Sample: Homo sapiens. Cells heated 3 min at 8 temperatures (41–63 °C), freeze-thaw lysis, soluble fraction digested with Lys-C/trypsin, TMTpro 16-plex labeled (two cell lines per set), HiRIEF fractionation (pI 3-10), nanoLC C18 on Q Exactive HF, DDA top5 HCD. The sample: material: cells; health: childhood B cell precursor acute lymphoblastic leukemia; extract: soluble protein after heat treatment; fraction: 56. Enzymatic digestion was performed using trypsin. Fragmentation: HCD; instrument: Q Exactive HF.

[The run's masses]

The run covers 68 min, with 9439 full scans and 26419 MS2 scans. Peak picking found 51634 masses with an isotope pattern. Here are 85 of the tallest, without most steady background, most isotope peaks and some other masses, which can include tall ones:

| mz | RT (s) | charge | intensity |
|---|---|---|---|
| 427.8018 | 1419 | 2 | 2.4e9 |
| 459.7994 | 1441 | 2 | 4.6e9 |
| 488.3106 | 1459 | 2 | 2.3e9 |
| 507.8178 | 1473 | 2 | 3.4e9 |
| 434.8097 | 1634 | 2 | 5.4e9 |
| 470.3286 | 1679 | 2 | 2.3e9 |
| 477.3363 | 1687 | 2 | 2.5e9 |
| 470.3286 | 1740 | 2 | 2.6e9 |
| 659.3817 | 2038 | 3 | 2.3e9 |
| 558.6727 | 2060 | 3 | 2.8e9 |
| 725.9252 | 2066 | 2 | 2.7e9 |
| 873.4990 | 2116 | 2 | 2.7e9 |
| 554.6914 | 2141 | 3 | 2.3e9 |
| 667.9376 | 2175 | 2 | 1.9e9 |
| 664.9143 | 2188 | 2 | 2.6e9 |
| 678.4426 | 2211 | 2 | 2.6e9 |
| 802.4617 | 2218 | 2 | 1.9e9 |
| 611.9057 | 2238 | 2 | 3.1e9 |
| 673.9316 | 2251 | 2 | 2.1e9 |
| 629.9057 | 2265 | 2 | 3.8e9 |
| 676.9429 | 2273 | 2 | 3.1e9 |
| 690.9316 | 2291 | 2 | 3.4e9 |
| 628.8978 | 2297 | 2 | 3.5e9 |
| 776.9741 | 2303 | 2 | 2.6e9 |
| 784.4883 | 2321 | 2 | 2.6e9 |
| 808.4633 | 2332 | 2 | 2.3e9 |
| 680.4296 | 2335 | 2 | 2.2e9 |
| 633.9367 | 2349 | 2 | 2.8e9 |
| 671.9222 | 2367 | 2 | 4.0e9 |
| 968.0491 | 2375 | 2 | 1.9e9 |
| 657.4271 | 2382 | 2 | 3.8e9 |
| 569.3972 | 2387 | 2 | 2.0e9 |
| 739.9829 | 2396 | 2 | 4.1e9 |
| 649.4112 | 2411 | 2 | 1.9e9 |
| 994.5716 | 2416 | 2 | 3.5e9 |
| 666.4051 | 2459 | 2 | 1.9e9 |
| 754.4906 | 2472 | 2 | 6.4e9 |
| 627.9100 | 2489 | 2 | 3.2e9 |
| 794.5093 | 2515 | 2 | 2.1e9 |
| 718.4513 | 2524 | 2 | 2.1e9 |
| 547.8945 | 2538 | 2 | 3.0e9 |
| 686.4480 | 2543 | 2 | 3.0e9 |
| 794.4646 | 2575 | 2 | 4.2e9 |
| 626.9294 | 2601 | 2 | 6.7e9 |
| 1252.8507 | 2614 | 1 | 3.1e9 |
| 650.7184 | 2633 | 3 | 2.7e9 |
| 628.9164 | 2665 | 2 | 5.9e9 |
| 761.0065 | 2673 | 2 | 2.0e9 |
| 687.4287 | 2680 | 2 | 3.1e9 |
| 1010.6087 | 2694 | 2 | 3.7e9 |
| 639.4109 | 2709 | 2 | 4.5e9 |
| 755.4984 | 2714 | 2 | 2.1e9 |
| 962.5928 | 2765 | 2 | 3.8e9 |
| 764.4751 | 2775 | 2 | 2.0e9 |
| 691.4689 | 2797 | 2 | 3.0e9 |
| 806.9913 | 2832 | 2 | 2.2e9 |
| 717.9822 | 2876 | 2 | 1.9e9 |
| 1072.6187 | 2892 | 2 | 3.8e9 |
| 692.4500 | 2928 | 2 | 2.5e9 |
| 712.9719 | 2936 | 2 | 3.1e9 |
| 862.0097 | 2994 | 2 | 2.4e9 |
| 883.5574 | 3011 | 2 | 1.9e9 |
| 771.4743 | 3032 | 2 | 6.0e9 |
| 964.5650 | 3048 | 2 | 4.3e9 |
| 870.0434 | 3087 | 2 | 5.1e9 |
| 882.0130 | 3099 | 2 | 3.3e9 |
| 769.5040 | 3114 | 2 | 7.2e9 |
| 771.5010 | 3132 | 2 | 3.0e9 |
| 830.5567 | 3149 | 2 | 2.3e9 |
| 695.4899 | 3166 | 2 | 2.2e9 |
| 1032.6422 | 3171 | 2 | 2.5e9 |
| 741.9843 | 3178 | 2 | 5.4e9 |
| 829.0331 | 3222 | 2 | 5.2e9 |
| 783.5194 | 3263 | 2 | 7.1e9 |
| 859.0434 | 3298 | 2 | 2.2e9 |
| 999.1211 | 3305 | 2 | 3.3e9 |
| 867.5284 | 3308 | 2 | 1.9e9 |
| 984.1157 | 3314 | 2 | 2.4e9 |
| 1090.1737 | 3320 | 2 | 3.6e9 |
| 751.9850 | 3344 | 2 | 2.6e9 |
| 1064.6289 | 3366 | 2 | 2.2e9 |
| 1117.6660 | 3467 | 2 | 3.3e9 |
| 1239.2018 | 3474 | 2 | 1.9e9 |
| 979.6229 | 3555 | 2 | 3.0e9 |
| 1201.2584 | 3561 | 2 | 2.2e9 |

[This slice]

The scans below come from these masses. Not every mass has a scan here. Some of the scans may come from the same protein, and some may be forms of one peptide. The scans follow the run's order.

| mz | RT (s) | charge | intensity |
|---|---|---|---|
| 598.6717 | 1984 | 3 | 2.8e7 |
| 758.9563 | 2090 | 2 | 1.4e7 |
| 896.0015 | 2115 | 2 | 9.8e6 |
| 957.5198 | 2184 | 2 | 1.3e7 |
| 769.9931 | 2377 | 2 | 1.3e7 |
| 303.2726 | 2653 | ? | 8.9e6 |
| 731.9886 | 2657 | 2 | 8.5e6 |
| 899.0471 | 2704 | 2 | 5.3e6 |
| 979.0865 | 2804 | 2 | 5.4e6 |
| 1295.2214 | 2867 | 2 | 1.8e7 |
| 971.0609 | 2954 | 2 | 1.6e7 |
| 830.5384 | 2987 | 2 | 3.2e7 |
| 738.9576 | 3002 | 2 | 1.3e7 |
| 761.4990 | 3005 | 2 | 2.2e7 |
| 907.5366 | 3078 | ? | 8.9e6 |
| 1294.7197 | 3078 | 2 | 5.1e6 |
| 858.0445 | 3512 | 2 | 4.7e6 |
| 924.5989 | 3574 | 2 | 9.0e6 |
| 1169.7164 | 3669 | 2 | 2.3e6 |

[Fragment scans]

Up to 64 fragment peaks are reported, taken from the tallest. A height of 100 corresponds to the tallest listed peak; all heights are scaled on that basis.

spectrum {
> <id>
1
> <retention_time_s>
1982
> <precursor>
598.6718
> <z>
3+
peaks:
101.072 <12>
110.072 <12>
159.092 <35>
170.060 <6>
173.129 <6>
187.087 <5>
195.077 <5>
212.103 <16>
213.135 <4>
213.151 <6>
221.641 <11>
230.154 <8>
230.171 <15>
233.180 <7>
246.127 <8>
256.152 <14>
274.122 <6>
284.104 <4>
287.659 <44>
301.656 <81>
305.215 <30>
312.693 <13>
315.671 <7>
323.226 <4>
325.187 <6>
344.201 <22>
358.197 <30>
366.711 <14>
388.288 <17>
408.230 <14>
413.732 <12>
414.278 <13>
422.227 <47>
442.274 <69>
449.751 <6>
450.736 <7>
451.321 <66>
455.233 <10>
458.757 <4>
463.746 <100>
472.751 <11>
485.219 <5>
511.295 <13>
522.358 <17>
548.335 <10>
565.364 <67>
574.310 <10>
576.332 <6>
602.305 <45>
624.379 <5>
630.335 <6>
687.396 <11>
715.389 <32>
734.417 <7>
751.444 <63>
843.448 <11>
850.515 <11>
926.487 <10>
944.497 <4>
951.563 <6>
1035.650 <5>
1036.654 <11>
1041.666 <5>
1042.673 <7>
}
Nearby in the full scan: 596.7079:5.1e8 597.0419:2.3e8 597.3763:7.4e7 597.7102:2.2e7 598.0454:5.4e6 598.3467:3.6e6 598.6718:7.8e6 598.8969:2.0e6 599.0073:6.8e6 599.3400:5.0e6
Interpretation: [TMTpro]-HC[Carbamidomethyl]LQTVWNK[TMTpro]
Confidence in the match: confident
Assignments:
- b5-H2O²⁺, 463.746
- b2²⁺, 301.656
- b1, 442.274
- y2, 565.364
- y1, 451.321
- y3, 751.444
- b4²⁺, 422.227
- b2, 602.305
- immonium W, 159.092
- b3, 715.389
- b3²⁺, 358.197
- cleaved tag, 305.215
- a1, 414.278
- immonium Q, 101.072
- immonium H, 110.072
- b1²⁺, 221.641
- y4, 850.515
- b5²⁺, 472.751
- b4, 843.448
- a3, 687.396
- y2-NH3, 548.335
- b5-H2O, 926.487
- a2, 574.310
- internal-C[Carbamidomethyl]L-CO, 246.127
- y3-NH3, 734.417
- internal-C[Carbamidomethyl]L, 274.122
- y5, 951.563
- b5, 944.497

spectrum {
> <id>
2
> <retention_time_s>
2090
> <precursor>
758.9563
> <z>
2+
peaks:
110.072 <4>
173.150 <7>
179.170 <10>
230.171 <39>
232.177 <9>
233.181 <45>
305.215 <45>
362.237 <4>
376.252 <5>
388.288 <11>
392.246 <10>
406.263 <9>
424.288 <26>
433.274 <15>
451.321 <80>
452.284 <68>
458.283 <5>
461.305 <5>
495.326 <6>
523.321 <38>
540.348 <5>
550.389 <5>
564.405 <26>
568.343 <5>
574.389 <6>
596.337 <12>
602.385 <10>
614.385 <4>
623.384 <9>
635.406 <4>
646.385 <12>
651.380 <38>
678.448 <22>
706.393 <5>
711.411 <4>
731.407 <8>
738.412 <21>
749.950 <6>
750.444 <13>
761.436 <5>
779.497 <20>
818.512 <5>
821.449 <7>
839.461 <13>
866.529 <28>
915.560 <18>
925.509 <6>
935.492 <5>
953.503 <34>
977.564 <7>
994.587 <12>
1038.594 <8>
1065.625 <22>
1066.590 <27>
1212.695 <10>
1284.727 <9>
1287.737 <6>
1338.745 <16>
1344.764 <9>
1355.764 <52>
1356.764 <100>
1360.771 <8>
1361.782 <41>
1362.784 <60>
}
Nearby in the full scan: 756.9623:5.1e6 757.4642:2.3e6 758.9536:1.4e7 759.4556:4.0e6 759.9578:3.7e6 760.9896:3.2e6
Interpretation: [TMTpro]-FAQSTNLK[TMTpro]
Confidence in the match: confident
Assignments:
- y1, 451.321
- b1, 452.284
- cleaved tag, 305.215
- b3, 651.380
- b2, 523.321
- b6, 953.503
- y5, 866.529
- b7, 1066.590
- a1, 424.288
- y2, 564.405
- y3, 678.448
- y7, 1065.625
- b4, 738.412
- y4, 779.497
- b5, 839.461
- precursor-NH3²⁺, 750.444
- y6, 994.587
- a3, 623.384
- a7, 1038.594
- y6-NH3, 977.564
- b5-H2O, 821.449
- a2, 495.326
- precursor-H2O²⁺, 749.950
- a6, 925.509
- b6-H2O, 935.492

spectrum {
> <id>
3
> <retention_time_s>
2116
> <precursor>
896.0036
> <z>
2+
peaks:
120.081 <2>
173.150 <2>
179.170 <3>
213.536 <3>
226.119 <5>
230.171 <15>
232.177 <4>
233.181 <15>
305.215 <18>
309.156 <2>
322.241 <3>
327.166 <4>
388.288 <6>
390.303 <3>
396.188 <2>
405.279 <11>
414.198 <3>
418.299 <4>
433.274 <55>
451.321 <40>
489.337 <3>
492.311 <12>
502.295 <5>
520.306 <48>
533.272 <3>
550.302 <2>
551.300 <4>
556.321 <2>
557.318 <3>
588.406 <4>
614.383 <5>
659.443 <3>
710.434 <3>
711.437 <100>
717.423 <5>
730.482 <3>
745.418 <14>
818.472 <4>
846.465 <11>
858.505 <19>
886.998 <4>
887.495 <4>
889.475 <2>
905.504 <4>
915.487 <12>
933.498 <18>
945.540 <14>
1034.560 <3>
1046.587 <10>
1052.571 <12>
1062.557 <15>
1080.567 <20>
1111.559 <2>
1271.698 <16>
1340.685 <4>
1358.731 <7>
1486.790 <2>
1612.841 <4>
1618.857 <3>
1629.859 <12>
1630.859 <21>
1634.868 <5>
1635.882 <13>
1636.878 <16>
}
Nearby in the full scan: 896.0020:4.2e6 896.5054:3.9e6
Interpretation: [TMTpro]-QSPQTSFPYK[TMTpro]
Confidence in the match: confident
Assignments:
- y3, 711.437
- b1, 433.274
- b2, 520.306
- y1, 451.321
- b7, 1080.567
- y4, 858.505
- cleaved tag, 305.215
- b6, 933.498
- y8, 1271.698
- b7-H2O, 1062.557
- y5, 945.540
- b4, 745.418
- a2, 492.311
- b6-H2O, 915.487
- a7, 1052.571
- a1, 405.279
- b5, 846.465
- y6, 1046.587
- y9, 1358.731
- y2, 614.383
- internal-PQ, 226.119
- a4, 717.423
- b2-H2O, 502.295
- a6, 905.504
- b9, 1340.685
- precursor-NH3²⁺, 887.495
- internal-PQT, 327.166
- a5, 818.472
- precursor-H2O²⁺, 886.998
- internal-SPQT, 414.198
- internal-PQT-H2O, 309.156
- immonium F, 120.081

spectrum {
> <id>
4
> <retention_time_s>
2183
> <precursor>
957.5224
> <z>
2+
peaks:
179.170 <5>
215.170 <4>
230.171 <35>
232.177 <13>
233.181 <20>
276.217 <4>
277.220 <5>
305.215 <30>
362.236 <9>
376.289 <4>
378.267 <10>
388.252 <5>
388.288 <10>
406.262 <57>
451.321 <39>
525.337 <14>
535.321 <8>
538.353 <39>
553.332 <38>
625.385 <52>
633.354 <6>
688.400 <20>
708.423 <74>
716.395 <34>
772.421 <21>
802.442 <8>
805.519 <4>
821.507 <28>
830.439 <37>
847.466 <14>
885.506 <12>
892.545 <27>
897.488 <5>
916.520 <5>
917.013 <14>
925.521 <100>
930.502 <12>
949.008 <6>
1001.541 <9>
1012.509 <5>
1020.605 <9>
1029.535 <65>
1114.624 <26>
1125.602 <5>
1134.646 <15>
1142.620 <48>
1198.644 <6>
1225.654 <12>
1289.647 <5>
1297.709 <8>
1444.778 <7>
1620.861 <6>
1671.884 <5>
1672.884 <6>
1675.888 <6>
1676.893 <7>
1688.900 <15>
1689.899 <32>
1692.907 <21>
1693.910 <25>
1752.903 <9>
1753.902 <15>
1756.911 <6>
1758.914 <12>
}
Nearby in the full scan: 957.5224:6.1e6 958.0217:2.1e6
Interpretation: [TMTpro]-TFYNQAIM[Oxidation]SSK[TMTpro]
Confidence in the match: confident
Assignments:
- precursor-CH4SO²⁺, 925.521
- y4-CH4SO, 708.423
- b6, 1029.535
- b1, 406.262
- y3, 625.385
- b7, 1142.620
- y2, 538.353
- y1, 451.321
- b2, 553.332
- b4, 830.439
- b3, 716.395
- cleaved tag, 305.215
- y5-CH4SO, 821.507
- y6-CH4SO, 892.545
- a7, 1114.624
- y4, 772.421
- a3, 688.400
- y8-CH4SO, 1134.646
- a2, 525.337
- y5, 885.506
- b8-CH4SO, 1225.654
- a1, 378.267
- a6, 1001.541
- y7-CH4SO, 1020.605
- a4, 802.442
- b2-H2O, 535.321
- y9-CH4SO, 1297.709
- y10-CH4SO, 1444.778
- precursor-NH3²⁺, 949.008
- y8, 1198.644
- b7-NH3, 1125.602
- b6-NH3, 1012.509
- b8, 1289.647

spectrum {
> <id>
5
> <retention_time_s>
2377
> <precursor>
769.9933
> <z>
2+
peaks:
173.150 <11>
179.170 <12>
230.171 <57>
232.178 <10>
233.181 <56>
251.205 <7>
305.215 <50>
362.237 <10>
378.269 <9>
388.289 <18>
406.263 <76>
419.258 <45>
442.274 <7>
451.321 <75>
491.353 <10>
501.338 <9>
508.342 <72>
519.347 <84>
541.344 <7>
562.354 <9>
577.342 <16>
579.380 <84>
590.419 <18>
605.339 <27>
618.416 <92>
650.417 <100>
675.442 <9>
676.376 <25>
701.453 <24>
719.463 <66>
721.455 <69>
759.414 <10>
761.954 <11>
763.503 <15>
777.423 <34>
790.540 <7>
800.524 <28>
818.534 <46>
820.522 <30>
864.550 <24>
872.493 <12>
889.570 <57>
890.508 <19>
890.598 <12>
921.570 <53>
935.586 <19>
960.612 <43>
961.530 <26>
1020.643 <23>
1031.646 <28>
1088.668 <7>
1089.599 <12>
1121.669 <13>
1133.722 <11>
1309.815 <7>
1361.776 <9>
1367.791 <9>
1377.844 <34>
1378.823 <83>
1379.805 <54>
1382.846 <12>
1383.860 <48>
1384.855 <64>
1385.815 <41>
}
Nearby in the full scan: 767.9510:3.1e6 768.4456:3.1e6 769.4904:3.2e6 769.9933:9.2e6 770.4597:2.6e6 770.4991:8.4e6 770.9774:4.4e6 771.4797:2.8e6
Interpretation: [TMTpro]-TLVTVAAAGK[TMTpro]
Confidence in the match: confident
Assignments:
- y4, 650.417
- b3, 618.416
- b2, 519.347
- y3, 579.380
- b1, 406.263
- y1, 451.321
- y2, 508.342
- y5, 721.455
- b4, 719.463
- b6, 889.570
- y7, 921.570
- cleaved tag, 305.215
- b5, 818.534
- b7, 960.612
- y6, 820.522
- b8, 1031.646
- b5-H2O, 800.524
- b4-H2O, 701.453
- y8, 1020.643
- a3, 590.419
- y9, 1133.722
- a2, 491.353
- b2-H2O, 501.338
- a1, 378.269
- y3-NH3, 562.354
- b9, 1088.668
- a5, 790.540

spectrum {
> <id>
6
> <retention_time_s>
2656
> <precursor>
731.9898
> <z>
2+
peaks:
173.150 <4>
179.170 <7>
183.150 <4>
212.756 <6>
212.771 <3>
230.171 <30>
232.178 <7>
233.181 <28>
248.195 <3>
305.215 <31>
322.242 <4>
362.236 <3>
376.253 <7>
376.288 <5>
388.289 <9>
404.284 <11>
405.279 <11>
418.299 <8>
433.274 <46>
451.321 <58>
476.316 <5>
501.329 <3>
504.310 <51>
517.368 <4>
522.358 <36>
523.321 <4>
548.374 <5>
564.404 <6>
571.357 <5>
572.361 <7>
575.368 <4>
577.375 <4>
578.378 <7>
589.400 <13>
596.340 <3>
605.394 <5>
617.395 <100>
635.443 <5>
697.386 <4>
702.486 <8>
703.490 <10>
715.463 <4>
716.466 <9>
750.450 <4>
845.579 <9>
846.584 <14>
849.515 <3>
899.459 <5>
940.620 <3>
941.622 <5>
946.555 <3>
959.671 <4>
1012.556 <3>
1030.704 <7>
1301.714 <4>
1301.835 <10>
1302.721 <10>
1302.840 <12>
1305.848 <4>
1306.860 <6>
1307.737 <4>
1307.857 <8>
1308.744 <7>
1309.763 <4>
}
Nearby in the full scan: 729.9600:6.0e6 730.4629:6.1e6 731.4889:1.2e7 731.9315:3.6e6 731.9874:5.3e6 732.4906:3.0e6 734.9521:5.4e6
Interpretation: [TMTpro]-QALIPIAK[TMTpro] with an M+1 precursor
Confidence in the match: confident
Assignments:
- b3, 617.395
- y1, 451.321
- b2, 504.310
- b1, 433.274
- y2, 522.358
- cleaved tag, 305.215
- y5+i, 846.584
- a3, 589.400
- a1, 405.279
- y4-NH3+i, 716.466
- y5, 845.579
- a2, 476.316
- y3, 635.443
- b6+i, 941.622
- y4-NH3, 715.463
- b6, 940.620

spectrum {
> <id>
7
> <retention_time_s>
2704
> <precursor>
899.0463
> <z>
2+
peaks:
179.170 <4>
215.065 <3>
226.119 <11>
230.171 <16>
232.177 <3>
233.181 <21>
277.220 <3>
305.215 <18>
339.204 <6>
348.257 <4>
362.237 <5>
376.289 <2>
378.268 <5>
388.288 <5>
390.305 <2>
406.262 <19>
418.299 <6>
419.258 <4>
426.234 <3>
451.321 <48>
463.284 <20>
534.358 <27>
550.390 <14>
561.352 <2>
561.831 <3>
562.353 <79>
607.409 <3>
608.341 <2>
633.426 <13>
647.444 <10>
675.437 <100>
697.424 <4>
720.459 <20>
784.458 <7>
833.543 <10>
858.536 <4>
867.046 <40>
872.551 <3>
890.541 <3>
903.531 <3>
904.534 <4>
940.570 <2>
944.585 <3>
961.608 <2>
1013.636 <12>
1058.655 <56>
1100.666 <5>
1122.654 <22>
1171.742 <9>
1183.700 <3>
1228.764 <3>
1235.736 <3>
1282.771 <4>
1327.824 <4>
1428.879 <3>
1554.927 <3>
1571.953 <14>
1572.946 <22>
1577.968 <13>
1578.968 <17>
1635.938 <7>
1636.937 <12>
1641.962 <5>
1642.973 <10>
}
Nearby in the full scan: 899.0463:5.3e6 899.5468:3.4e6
Interpretation: [TMTpro]-TGVLPQLSM[Oxidation]VK[TMTpro]
Confidence in the match: confident
Assignments:
- b4, 675.437
- b3, 562.353
- y7-CH4SO, 1058.655
- y1, 451.321
- precursor-CH4SO²⁺, 867.046
- a3, 534.358
- y7, 1122.654
- y4-CH4SO, 720.459
- b2, 463.284
- b1, 406.262
- cleaved tag, 305.215
- y2, 550.390
- y3-CH4SO, 633.426
- b7, 1013.636
- internal-PQ, 226.119
- y5-CH4SO, 833.543
- a4, 647.444
- y8-CH4SO, 1171.742
- y4, 784.458
- internal-LPQ, 339.204
- b8, 1100.666
- a1, 378.268
- y3, 697.424
- y10-CH4SO, 1327.824
- b10-CH4SO, 1282.771
- y7²⁺, 561.831
- b9-CH4SO, 1183.700
- y8, 1235.736
- internal-PQLS, 426.234
- y6-CH4SO, 961.608

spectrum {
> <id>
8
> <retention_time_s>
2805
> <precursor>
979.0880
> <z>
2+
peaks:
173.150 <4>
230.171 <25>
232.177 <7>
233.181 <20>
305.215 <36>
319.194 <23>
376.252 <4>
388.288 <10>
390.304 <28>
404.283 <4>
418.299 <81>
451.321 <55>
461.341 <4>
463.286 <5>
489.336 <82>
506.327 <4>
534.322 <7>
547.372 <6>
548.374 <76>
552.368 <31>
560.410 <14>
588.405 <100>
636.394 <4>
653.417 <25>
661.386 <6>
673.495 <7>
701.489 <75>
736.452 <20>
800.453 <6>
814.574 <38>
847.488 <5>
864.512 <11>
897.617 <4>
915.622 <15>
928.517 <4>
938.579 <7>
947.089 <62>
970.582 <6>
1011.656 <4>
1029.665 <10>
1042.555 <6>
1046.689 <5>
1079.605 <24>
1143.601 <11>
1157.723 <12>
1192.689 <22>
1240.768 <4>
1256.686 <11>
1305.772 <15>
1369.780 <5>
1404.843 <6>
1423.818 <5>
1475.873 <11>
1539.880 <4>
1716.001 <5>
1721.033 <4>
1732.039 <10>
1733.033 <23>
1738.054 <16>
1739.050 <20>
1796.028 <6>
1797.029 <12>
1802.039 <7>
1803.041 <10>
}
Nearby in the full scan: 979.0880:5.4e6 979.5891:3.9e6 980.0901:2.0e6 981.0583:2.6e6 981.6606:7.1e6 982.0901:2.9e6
Interpretation: [TMTpro]-LAVILTNQM[Oxidation]TTK[TMTpro]
Confidence in the match: confident
Assignments:
- b3, 588.405
- b2, 489.336
- b1, 418.299
- b4, 701.489
- precursor-CH4SO²⁺, 947.089
- y1, 451.321
- b5, 814.574
- cleaved tag, 305.215
- y2, 552.368
- a1, 390.304
- y3, 653.417
- y7-CH4SO, 1079.605
- y8-CH4SO, 1192.689
- y4-CH4SO, 736.452
- y9-CH4SO, 1305.772
- b6, 915.622
- a3, 560.410
- b8, 1157.723
- y5-CH4SO, 864.512
- y7, 1143.601
- y8, 1256.686
- y11-CH4SO, 1475.873
- b7, 1029.665
- a4, 673.495
- precursor-NH3²⁺, 970.582
- y6, 1042.555
- y4, 800.453
- y10-CH4SO, 1404.843
- y9, 1369.780
- y3-NH3, 636.394
- y5, 928.517
- b9-CH4SO, 1240.768
- b6-H2O, 897.617
- y11, 1539.880
- a2, 461.341
- b7-H2O, 1011.656

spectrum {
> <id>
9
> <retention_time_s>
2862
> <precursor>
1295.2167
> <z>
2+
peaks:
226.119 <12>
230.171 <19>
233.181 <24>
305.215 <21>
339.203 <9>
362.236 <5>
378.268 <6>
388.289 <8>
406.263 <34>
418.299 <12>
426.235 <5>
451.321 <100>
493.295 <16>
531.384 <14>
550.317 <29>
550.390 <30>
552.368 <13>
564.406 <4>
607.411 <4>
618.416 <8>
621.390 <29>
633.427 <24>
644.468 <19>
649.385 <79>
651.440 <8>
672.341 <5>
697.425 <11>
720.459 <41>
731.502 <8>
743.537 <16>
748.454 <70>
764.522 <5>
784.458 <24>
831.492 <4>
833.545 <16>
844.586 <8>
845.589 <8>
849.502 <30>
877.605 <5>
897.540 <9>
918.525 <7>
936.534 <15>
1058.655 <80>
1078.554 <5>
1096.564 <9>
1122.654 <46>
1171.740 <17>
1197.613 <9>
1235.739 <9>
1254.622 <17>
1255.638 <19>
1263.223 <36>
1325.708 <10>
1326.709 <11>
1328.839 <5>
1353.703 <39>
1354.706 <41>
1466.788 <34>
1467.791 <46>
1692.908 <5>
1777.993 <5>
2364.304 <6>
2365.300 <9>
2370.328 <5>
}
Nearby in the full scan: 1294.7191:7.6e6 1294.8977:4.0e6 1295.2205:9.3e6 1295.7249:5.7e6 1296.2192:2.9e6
Interpretation: [TMTpro]-TSGVVTSC[Carbamidomethyl]TGVLPQLSM[Oxidation]VK[TMTpro] with an M+1 precursor
Confidence in the match: probable
Assignments:
- y1, 451.321
- y7-CH4SO, 1058.655
- b4, 649.385
- b5, 748.454
- y7, 1122.654
- b12+i, 1467.791
- a5, 720.459
- b11+i, 1354.706
- b11, 1353.703
- b1, 406.263
- b12, 1466.788
- y2, 550.390
- b6, 849.502
- b3, 550.317
- a4, 621.390
- y4, 784.458
- y3-CH4SO, 633.427
- cleaved tag, 305.215
- y8-CH4SO, 1171.740
- y5-CH4SO, 833.545
- b2, 493.295
- b7, 936.534
- internal-PQ, 226.119
- y3, 697.425
- a11+i, 1326.709
- a11, 1325.708
- y5, 897.540
- internal-LPQ, 339.203
- y8, 1235.739
- b9, 1197.613
- b8, 1096.564
- b7-H2O, 918.525
- a1, 378.268
- internal-PQLSM[Oxidation]V, 672.341
- b8-H2O, 1078.554
- internal-PQLS, 426.235
- b6-H2O, 831.492

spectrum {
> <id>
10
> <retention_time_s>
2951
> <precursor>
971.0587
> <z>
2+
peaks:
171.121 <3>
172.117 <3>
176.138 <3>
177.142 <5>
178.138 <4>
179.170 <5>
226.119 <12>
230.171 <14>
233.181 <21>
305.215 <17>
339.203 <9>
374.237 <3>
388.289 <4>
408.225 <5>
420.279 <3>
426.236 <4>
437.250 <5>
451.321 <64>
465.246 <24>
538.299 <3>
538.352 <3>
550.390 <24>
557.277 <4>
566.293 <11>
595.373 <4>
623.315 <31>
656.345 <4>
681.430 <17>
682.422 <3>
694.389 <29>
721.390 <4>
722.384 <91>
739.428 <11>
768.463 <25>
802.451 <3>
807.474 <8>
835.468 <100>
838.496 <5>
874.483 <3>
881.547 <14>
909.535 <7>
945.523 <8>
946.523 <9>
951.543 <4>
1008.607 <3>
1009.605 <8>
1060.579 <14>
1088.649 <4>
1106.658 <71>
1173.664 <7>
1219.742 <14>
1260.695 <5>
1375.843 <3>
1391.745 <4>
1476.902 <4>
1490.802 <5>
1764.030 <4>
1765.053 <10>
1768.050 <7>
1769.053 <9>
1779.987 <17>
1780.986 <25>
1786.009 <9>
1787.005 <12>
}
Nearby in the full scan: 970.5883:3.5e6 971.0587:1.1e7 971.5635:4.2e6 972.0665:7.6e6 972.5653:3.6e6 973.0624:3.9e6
Interpretation: [TMTpro]-C[Carbamidomethyl]TGVLPQLSMVK[TMTpro]
Confidence in the match: probable
Assignments:
- b5, 835.468
- b4, 722.384
- y7, 1106.658
- y1, 451.321
- b3, 623.315
- a4, 694.389
- y4, 768.463
- y2, 550.390
- b1, 465.246
- cleaved tag, 305.215
- y3, 681.430
- y8, 1219.742
- b7, 1060.579
- y5, 881.547
- internal-PQ, 226.119
- b2, 566.293
- internal-LPQ, 339.203
- a5, 807.474
- y6, 1009.605
- b8, 1173.664
- a1, 437.250
- b11, 1490.802
- b9, 1260.695
- internal-PQLSMV, 656.345
- internal-PQLS, 426.236
- b10, 1391.745
- y7-H2O, 1088.649
- internal-PQLSM, 557.277
- y10, 1375.843
- a2, 538.299

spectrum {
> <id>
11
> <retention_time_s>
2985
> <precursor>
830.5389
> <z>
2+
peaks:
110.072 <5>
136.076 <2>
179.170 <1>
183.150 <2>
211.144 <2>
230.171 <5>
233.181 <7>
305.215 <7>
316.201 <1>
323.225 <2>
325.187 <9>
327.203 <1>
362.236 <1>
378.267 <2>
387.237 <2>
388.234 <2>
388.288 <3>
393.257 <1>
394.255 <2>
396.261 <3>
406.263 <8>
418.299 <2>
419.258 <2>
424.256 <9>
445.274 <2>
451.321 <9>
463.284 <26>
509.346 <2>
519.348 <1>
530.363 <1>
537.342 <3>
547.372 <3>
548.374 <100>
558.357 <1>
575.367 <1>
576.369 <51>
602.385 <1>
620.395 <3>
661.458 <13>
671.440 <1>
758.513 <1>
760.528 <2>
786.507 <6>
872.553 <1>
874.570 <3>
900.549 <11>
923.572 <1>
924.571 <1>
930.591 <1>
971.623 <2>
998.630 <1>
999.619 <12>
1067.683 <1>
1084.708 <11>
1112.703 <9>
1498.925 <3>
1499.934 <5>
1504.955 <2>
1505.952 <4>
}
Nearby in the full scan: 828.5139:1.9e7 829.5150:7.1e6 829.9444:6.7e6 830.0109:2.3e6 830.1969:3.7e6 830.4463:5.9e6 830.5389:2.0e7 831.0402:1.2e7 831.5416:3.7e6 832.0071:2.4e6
Interpretation: [TMTpro]-TGIPLNVLPK[TMTpro]
Confidence in the match: confident
Assignments:
- y2, 548.374
- b3, 576.369
- b2, 463.284
- y3, 661.458
- b7, 999.619
- b6, 900.549
- y7, 1084.708
- b8, 1112.703
- y1, 451.321
- internal-PLN, 325.187
- internal-PLNV, 424.256
- b1, 406.263
- cleaved tag, 305.215
- b5, 786.507
- y5, 874.570
- internal-PLNVL, 537.342
- a7, 971.623
- y4, 760.528
- internal-IP, 211.144
- b2-H2O, 445.274
- a1, 378.267
- internal-IP-CO, 183.150
- a5, 758.513
- b3-H2O, 558.357
- a6, 872.553
- y7-NH3, 1067.683
- y2-H2O, 530.363
- internal-LNV, 327.203

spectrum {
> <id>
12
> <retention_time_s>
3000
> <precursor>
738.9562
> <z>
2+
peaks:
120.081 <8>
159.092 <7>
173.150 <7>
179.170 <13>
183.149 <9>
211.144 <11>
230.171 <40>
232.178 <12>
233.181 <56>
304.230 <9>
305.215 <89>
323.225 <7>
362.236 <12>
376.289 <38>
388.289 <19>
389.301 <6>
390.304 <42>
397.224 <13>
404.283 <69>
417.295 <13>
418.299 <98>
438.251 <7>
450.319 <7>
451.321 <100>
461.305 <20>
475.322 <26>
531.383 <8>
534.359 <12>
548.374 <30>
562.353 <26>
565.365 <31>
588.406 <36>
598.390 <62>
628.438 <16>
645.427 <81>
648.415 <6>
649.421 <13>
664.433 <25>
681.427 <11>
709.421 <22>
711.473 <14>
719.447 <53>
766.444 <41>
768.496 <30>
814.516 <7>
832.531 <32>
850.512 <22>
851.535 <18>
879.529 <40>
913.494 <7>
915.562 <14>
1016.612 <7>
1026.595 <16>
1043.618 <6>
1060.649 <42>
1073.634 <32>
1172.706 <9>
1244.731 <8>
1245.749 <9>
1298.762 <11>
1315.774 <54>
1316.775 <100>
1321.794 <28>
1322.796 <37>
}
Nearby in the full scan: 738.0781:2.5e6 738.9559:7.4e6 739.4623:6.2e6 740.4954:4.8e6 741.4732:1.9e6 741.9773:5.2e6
Interpretation: [TMTpro]-VGTFGIFK[TMTpro]
Confidence in the match: confident
Assignments:
- y1, 451.321
- cleaved tag, 305.215
- b1, 404.283
- y2, 598.390
- b5, 766.444
- b6, 879.529
- a1, 376.289
- y7, 1073.634
- y4, 768.496
- b3, 562.353
- b4, 709.421
- b2, 461.305
- a6, 851.535
- b7, 1026.595
- y5, 915.562
- y3, 711.473
- a3, 534.359
- a4, 681.427
- immonium F, 120.081
- y6, 1016.612

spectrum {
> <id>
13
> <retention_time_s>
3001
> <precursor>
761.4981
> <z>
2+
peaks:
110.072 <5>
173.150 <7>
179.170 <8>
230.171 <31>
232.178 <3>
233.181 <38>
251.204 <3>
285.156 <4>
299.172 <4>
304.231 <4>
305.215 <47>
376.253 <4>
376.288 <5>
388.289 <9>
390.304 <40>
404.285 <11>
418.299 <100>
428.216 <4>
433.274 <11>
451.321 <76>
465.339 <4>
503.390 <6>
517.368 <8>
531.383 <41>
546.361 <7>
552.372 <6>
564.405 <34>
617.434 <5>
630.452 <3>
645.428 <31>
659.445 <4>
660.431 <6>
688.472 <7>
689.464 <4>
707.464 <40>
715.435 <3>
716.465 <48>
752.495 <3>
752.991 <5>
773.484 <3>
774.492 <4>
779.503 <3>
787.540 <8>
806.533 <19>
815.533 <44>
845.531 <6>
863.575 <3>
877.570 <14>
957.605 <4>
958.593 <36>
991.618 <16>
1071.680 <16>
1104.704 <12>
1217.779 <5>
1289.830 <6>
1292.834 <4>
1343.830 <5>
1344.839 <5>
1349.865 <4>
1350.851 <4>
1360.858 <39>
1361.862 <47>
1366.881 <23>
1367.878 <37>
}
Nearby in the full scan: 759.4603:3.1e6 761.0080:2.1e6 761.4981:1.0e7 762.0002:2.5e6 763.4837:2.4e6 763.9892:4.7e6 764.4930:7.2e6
Interpretation: [TMTpro]-LINAVE[Methyl]LK[TMTpro]
Confidence in the match: probable
Assignments:
- b1, 418.299
- y1, 451.321
- b4, 716.465
- cleaved tag, 305.215
- b5, 815.533
- b2, 531.383
- y3, 707.464
- a1, 390.304
- b6, 958.593
- y2, 564.405
- b3, 645.428
- y4, 806.533
- y6, 991.618
- b7, 1071.680
- y5, 877.570
- y7, 1104.704
- a5, 787.540
- a4, 688.472
- a2, 503.390
- precursor-NH3²⁺, 752.991
- a3, 617.434
- internal-NAV, 285.156
- internal-NAVE[Methyl], 428.216
- internal-INA, 299.172
- precursor-H2O²⁺, 752.495

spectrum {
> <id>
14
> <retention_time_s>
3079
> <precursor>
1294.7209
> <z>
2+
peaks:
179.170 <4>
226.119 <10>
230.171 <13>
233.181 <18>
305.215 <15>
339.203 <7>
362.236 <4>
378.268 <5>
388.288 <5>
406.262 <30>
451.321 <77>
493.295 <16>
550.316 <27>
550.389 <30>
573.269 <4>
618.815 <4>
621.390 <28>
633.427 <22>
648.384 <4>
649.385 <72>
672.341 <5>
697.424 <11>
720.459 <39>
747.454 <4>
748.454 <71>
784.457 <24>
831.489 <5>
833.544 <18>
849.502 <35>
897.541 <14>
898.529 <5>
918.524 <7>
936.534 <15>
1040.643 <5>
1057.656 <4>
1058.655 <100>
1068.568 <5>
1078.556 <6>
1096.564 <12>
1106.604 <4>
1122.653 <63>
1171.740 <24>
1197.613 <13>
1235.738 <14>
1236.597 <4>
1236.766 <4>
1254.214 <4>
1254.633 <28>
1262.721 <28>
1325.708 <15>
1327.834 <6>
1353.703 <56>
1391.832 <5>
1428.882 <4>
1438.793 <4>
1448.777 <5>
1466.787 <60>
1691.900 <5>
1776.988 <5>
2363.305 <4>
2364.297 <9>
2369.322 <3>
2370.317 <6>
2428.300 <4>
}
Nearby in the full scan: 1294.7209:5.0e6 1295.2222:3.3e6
Against scan 7, the neutral mass is about 791.35 Da heavier. The peaks in common include that scan's b1, y1, y2, y3, y4, y7 and y8. Moved by the same mass: that scan's b2 to 1254.633 (b10 here), b3 to 1353.703 (b11 here), b4 to 1466.787 (b12 here).
Interpretation: [TMTpro]-TSGVVTSC[Carbamidomethyl]TGVLPQLSM[Oxidation]VK[TMTpro]
Confidence in the match: confident
Assignments:
- y7-CH4SO, 1058.655
- y1, 451.321
- b4, 649.385
- b5, 748.454
- y7, 1122.653
- b12, 1466.787
- b11, 1353.703
- a5, 720.459
- b6, 849.502
- y2, 550.389
- b1, 406.262
- precursor-CH4SO²⁺, 1262.721
- b10, 1254.633
- a4, 621.390
- b3, 550.316
- y4, 784.457
- y8-CH4SO, 1171.740
- y3-CH4SO, 633.427
- y5-CH4SO, 833.544
- b2, 493.295
- a11, 1325.708
- b7, 936.534
- cleaved tag, 305.215
- y8, 1235.738
- y5, 897.541
- b9, 1197.613
- b8, 1096.564
- y3, 697.424
- internal-PQ, 226.119
- internal-LPQ, 339.203
- b7-H2O, 918.524
- y10-CH4SO, 1327.834
- b8-H2O, 1078.556
- a1, 378.268
- internal-PQLSM[Oxidation]V, 672.341
- b6-H2O, 831.489
- b12-H2O, 1448.777
- y14-CH4SO, 1776.988
- y10, 1391.832
- a8, 1068.568
- b14, 1691.900
- y11-CH4SO, 1428.882
- a12, 1438.793
- internal-PQLSM[Oxidation], 573.269

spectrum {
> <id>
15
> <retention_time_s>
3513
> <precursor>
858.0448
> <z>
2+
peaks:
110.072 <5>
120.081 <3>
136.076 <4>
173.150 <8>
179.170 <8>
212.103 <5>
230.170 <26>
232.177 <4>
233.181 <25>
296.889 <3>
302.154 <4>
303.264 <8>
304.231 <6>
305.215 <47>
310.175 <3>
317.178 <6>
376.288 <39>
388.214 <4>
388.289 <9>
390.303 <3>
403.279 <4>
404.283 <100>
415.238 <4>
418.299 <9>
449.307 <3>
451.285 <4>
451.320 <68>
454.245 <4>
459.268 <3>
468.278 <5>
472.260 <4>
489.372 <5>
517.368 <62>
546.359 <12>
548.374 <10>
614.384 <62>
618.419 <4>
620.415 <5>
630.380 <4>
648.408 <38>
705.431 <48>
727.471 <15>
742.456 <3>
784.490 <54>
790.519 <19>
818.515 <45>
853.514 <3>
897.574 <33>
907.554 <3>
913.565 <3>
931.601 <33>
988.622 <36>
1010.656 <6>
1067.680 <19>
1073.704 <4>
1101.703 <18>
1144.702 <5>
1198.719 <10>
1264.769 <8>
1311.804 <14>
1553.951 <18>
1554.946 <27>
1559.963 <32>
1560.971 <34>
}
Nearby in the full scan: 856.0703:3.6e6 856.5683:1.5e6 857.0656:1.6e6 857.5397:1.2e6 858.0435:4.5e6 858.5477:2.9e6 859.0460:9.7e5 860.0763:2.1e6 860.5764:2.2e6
Interpretation: [TMTpro]-VLMGILGIYK[TMTpro]
Confidence in the match: confident
Assignments:
- b1, 404.283
- y1, 451.320
- b2, 517.368
- y2, 614.384
- y4, 784.490
- b4, 705.431
- cleaved tag, 305.215
- b5, 818.515
- a1, 376.288
- b3, 648.408
- b7, 988.622
- y5, 897.574
- b6, 931.601
- y7, 1067.680
- a5, 790.519
- b8, 1101.703
- y3, 727.471
- y9, 1311.804
- y8, 1198.719
- b9, 1264.769
- y6, 1010.656
- a2, 489.372
- a3, 620.415
- immonium Y, 136.076
- a8, 1073.704
- internal-LMG, 302.154
- internal-LMGI, 415.238

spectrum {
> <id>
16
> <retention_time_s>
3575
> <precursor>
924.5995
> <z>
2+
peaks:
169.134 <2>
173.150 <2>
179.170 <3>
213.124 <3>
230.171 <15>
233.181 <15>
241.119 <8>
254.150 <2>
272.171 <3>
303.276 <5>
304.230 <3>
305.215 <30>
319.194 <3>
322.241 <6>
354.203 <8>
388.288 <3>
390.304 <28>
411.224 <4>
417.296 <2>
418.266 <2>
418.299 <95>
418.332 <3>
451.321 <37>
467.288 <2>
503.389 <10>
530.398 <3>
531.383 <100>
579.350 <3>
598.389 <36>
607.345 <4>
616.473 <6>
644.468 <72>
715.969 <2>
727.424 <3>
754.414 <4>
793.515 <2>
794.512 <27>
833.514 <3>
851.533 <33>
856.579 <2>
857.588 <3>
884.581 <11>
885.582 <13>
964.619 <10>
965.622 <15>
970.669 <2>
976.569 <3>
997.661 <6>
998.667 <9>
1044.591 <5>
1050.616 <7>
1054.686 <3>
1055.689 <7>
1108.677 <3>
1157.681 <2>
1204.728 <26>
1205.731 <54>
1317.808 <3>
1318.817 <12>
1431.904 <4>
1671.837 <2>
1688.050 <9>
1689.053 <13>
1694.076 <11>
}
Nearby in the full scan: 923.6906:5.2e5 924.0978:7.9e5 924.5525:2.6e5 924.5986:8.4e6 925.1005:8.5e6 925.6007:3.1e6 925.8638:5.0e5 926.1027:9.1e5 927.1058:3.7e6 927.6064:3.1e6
Interpretation: [TMTpro]-LILPE[Methyl]LGPVFK[TMTpro]
Confidence in the match: probable
Assignments:
- b2, 531.383
- b1, 418.299
- b3, 644.468
- y1, 451.321
- y2, 598.389
- y5, 851.533
- cleaved tag, 305.215
- a1, 390.304
- y4, 794.512
- y8, 1204.728
- b5, 884.581
- y6, 964.619
- a2, 503.389
- internal-PE[Methyl], 241.119
- internal-LPE[Methyl], 354.203
- a3, 616.473
- b6, 997.661
- internal-PE[Methyl]LG, 411.224
- internal-PE[Methyl]LGPV, 607.345
- b7, 1054.686
- y9, 1317.808
- internal-PE[Methyl]-CO, 213.124
- internal-ILPE[Methyl], 467.288
- internal-GPV, 254.150
- a5, 856.579

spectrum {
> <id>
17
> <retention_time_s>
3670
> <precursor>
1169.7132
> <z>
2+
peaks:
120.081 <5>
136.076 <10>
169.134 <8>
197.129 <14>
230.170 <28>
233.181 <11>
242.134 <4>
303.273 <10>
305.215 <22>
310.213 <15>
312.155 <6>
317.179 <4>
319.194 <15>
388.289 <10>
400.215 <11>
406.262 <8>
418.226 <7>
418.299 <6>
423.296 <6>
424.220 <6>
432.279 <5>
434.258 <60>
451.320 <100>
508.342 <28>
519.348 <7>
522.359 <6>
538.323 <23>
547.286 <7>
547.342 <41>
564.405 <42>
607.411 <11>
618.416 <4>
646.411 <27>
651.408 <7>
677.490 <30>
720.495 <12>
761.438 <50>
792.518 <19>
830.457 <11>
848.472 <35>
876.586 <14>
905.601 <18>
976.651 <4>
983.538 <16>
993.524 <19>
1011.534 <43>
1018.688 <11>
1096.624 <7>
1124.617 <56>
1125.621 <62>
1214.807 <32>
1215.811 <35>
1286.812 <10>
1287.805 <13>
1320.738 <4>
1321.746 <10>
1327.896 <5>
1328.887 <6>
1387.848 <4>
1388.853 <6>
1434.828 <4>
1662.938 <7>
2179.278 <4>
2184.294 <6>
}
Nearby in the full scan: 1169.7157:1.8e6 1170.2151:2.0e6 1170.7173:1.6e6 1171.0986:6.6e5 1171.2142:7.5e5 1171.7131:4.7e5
Interpretation: [TMTpro]-EIVDSYLPVILDIIK[TMTpro]
Confidence in the match: confident
Assignments:
- y1, 451.320
- b7+i, 1125.621
- b1, 434.258
- b7, 1124.617
- b4, 761.438
- b6, 1011.534
- y2, 564.405
- b2, 547.342
- y8+i, 1215.811
- b5, 848.472
- y8, 1214.807
- y3, 677.490
- b3, 646.411
- internal-PVILD, 538.323
- cleaved tag, 305.215
- y4, 792.518
- b6-H2O, 993.524
- y5, 905.601
- a6, 983.538
- internal-LPV, 310.213
- internal-PV, 197.129
- b5-H2O, 830.457
- y6, 1018.688
- immonium Y, 136.076
- a1, 406.262
- internal-PV-CO, 169.134
- internal-PVILDI, 651.408
- a7, 1096.624
- a2, 519.348
- internal-LPVI, 423.296
- y9, 1327.896
- a3, 618.416
- b9, 1320.738

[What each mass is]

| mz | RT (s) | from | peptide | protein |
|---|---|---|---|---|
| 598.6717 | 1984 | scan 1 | [TMTpro]-HC[Carbamidomethyl]LQTVWNK[TMTpro] | PSAP |
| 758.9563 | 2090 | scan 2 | [TMTpro]-FAQSTNLK[TMTpro] | YY1 (or a close relative) |
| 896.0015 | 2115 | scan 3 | [TMTpro]-QSPQTSFPYK[TMTpro] | MAP7D3 |
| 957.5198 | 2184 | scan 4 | [TMTpro]-TFYNQAIM[Oxidation]SSK[TMTpro] | MCCC2 |
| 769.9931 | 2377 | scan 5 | [TMTpro]-TLVTVAAAGK[TMTpro] | YY1 |
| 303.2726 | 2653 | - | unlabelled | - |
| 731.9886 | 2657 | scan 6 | [TMTpro]-QALIPIAK[TMTpro] with an M+1 precursor | MAP7D3 |
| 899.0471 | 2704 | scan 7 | [TMTpro]-TGVLPQLSM[Oxidation]VK[TMTpro] | MCM2 |
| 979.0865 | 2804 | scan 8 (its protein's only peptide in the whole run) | [TMTpro]-LAVILTNQM[Oxidation]TTK[TMTpro] | RAD51C (rests on one peptide) |
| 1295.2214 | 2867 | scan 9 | [TMTpro]-TSGVVTSC[Carbamidomethyl]TGVLPQLSM[Oxidation]VK[TMTpro] with an M+1 precursor | MCM2 |
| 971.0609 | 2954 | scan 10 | [TMTpro]-C[Carbamidomethyl]TGVLPQLSMVK[TMTpro] | MCM2 |
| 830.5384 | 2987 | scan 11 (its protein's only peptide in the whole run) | [TMTpro]-TGIPLNVLPK[TMTpro] | LTV1 (rests on one peptide) |
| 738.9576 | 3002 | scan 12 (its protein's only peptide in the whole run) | [TMTpro]-VGTFGIFK[TMTpro] | RGP1 (rests on one peptide) |
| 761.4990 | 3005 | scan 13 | [TMTpro]-LINAVE[Methyl]LK[TMTpro] | MARS1 |
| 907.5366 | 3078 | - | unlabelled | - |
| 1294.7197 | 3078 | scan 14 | [TMTpro]-TSGVVTSC[Carbamidomethyl]TGVLPQLSM[Oxidation]VK[TMTpro] | MCM2 |
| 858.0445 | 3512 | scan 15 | [TMTpro]-VLMGILGIYK[TMTpro] | SCYL2 |
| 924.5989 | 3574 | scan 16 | [TMTpro]-LILPE[Methyl]LGPVFK[TMTpro] | SCYL2 |
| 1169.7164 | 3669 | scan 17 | [TMTpro]-EIVDSYLPVILDIIK[TMTpro] | PSAP |

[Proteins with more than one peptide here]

- Scans 1 and 17: 2 peptides of Prosaposin (PSAP, P07602). These scans cover residues 47-55 and 108-122 of its 524 residues.
- Scans 2 and 5: 2 peptides of Transcriptional repressor protein YY1 (YY1, P25490). These scans cover residues 149-158 and 394-401 of its 414 residues. 1 of the peptides could also come from a close relative.
- Scans 3 and 6: 2 peptides of MAP7 domain-containing protein 3 (MAP7D3, Q8IWC1). These scans cover residues 478-485 and 532-541 of its 876 residues.
- Scans 7, 9, 10 and 14: 3 peptides of DNA replication licensing factor MCM2 (MCM2, P49736). These scans cover residues 308-326 of its 904 residues.
- Scans 15 and 16: 2 peptides of SCY1-like protein 2 (SCYL2, Q6P3W7). These scans cover residues 408-418 and 542-551 of its 929 residues.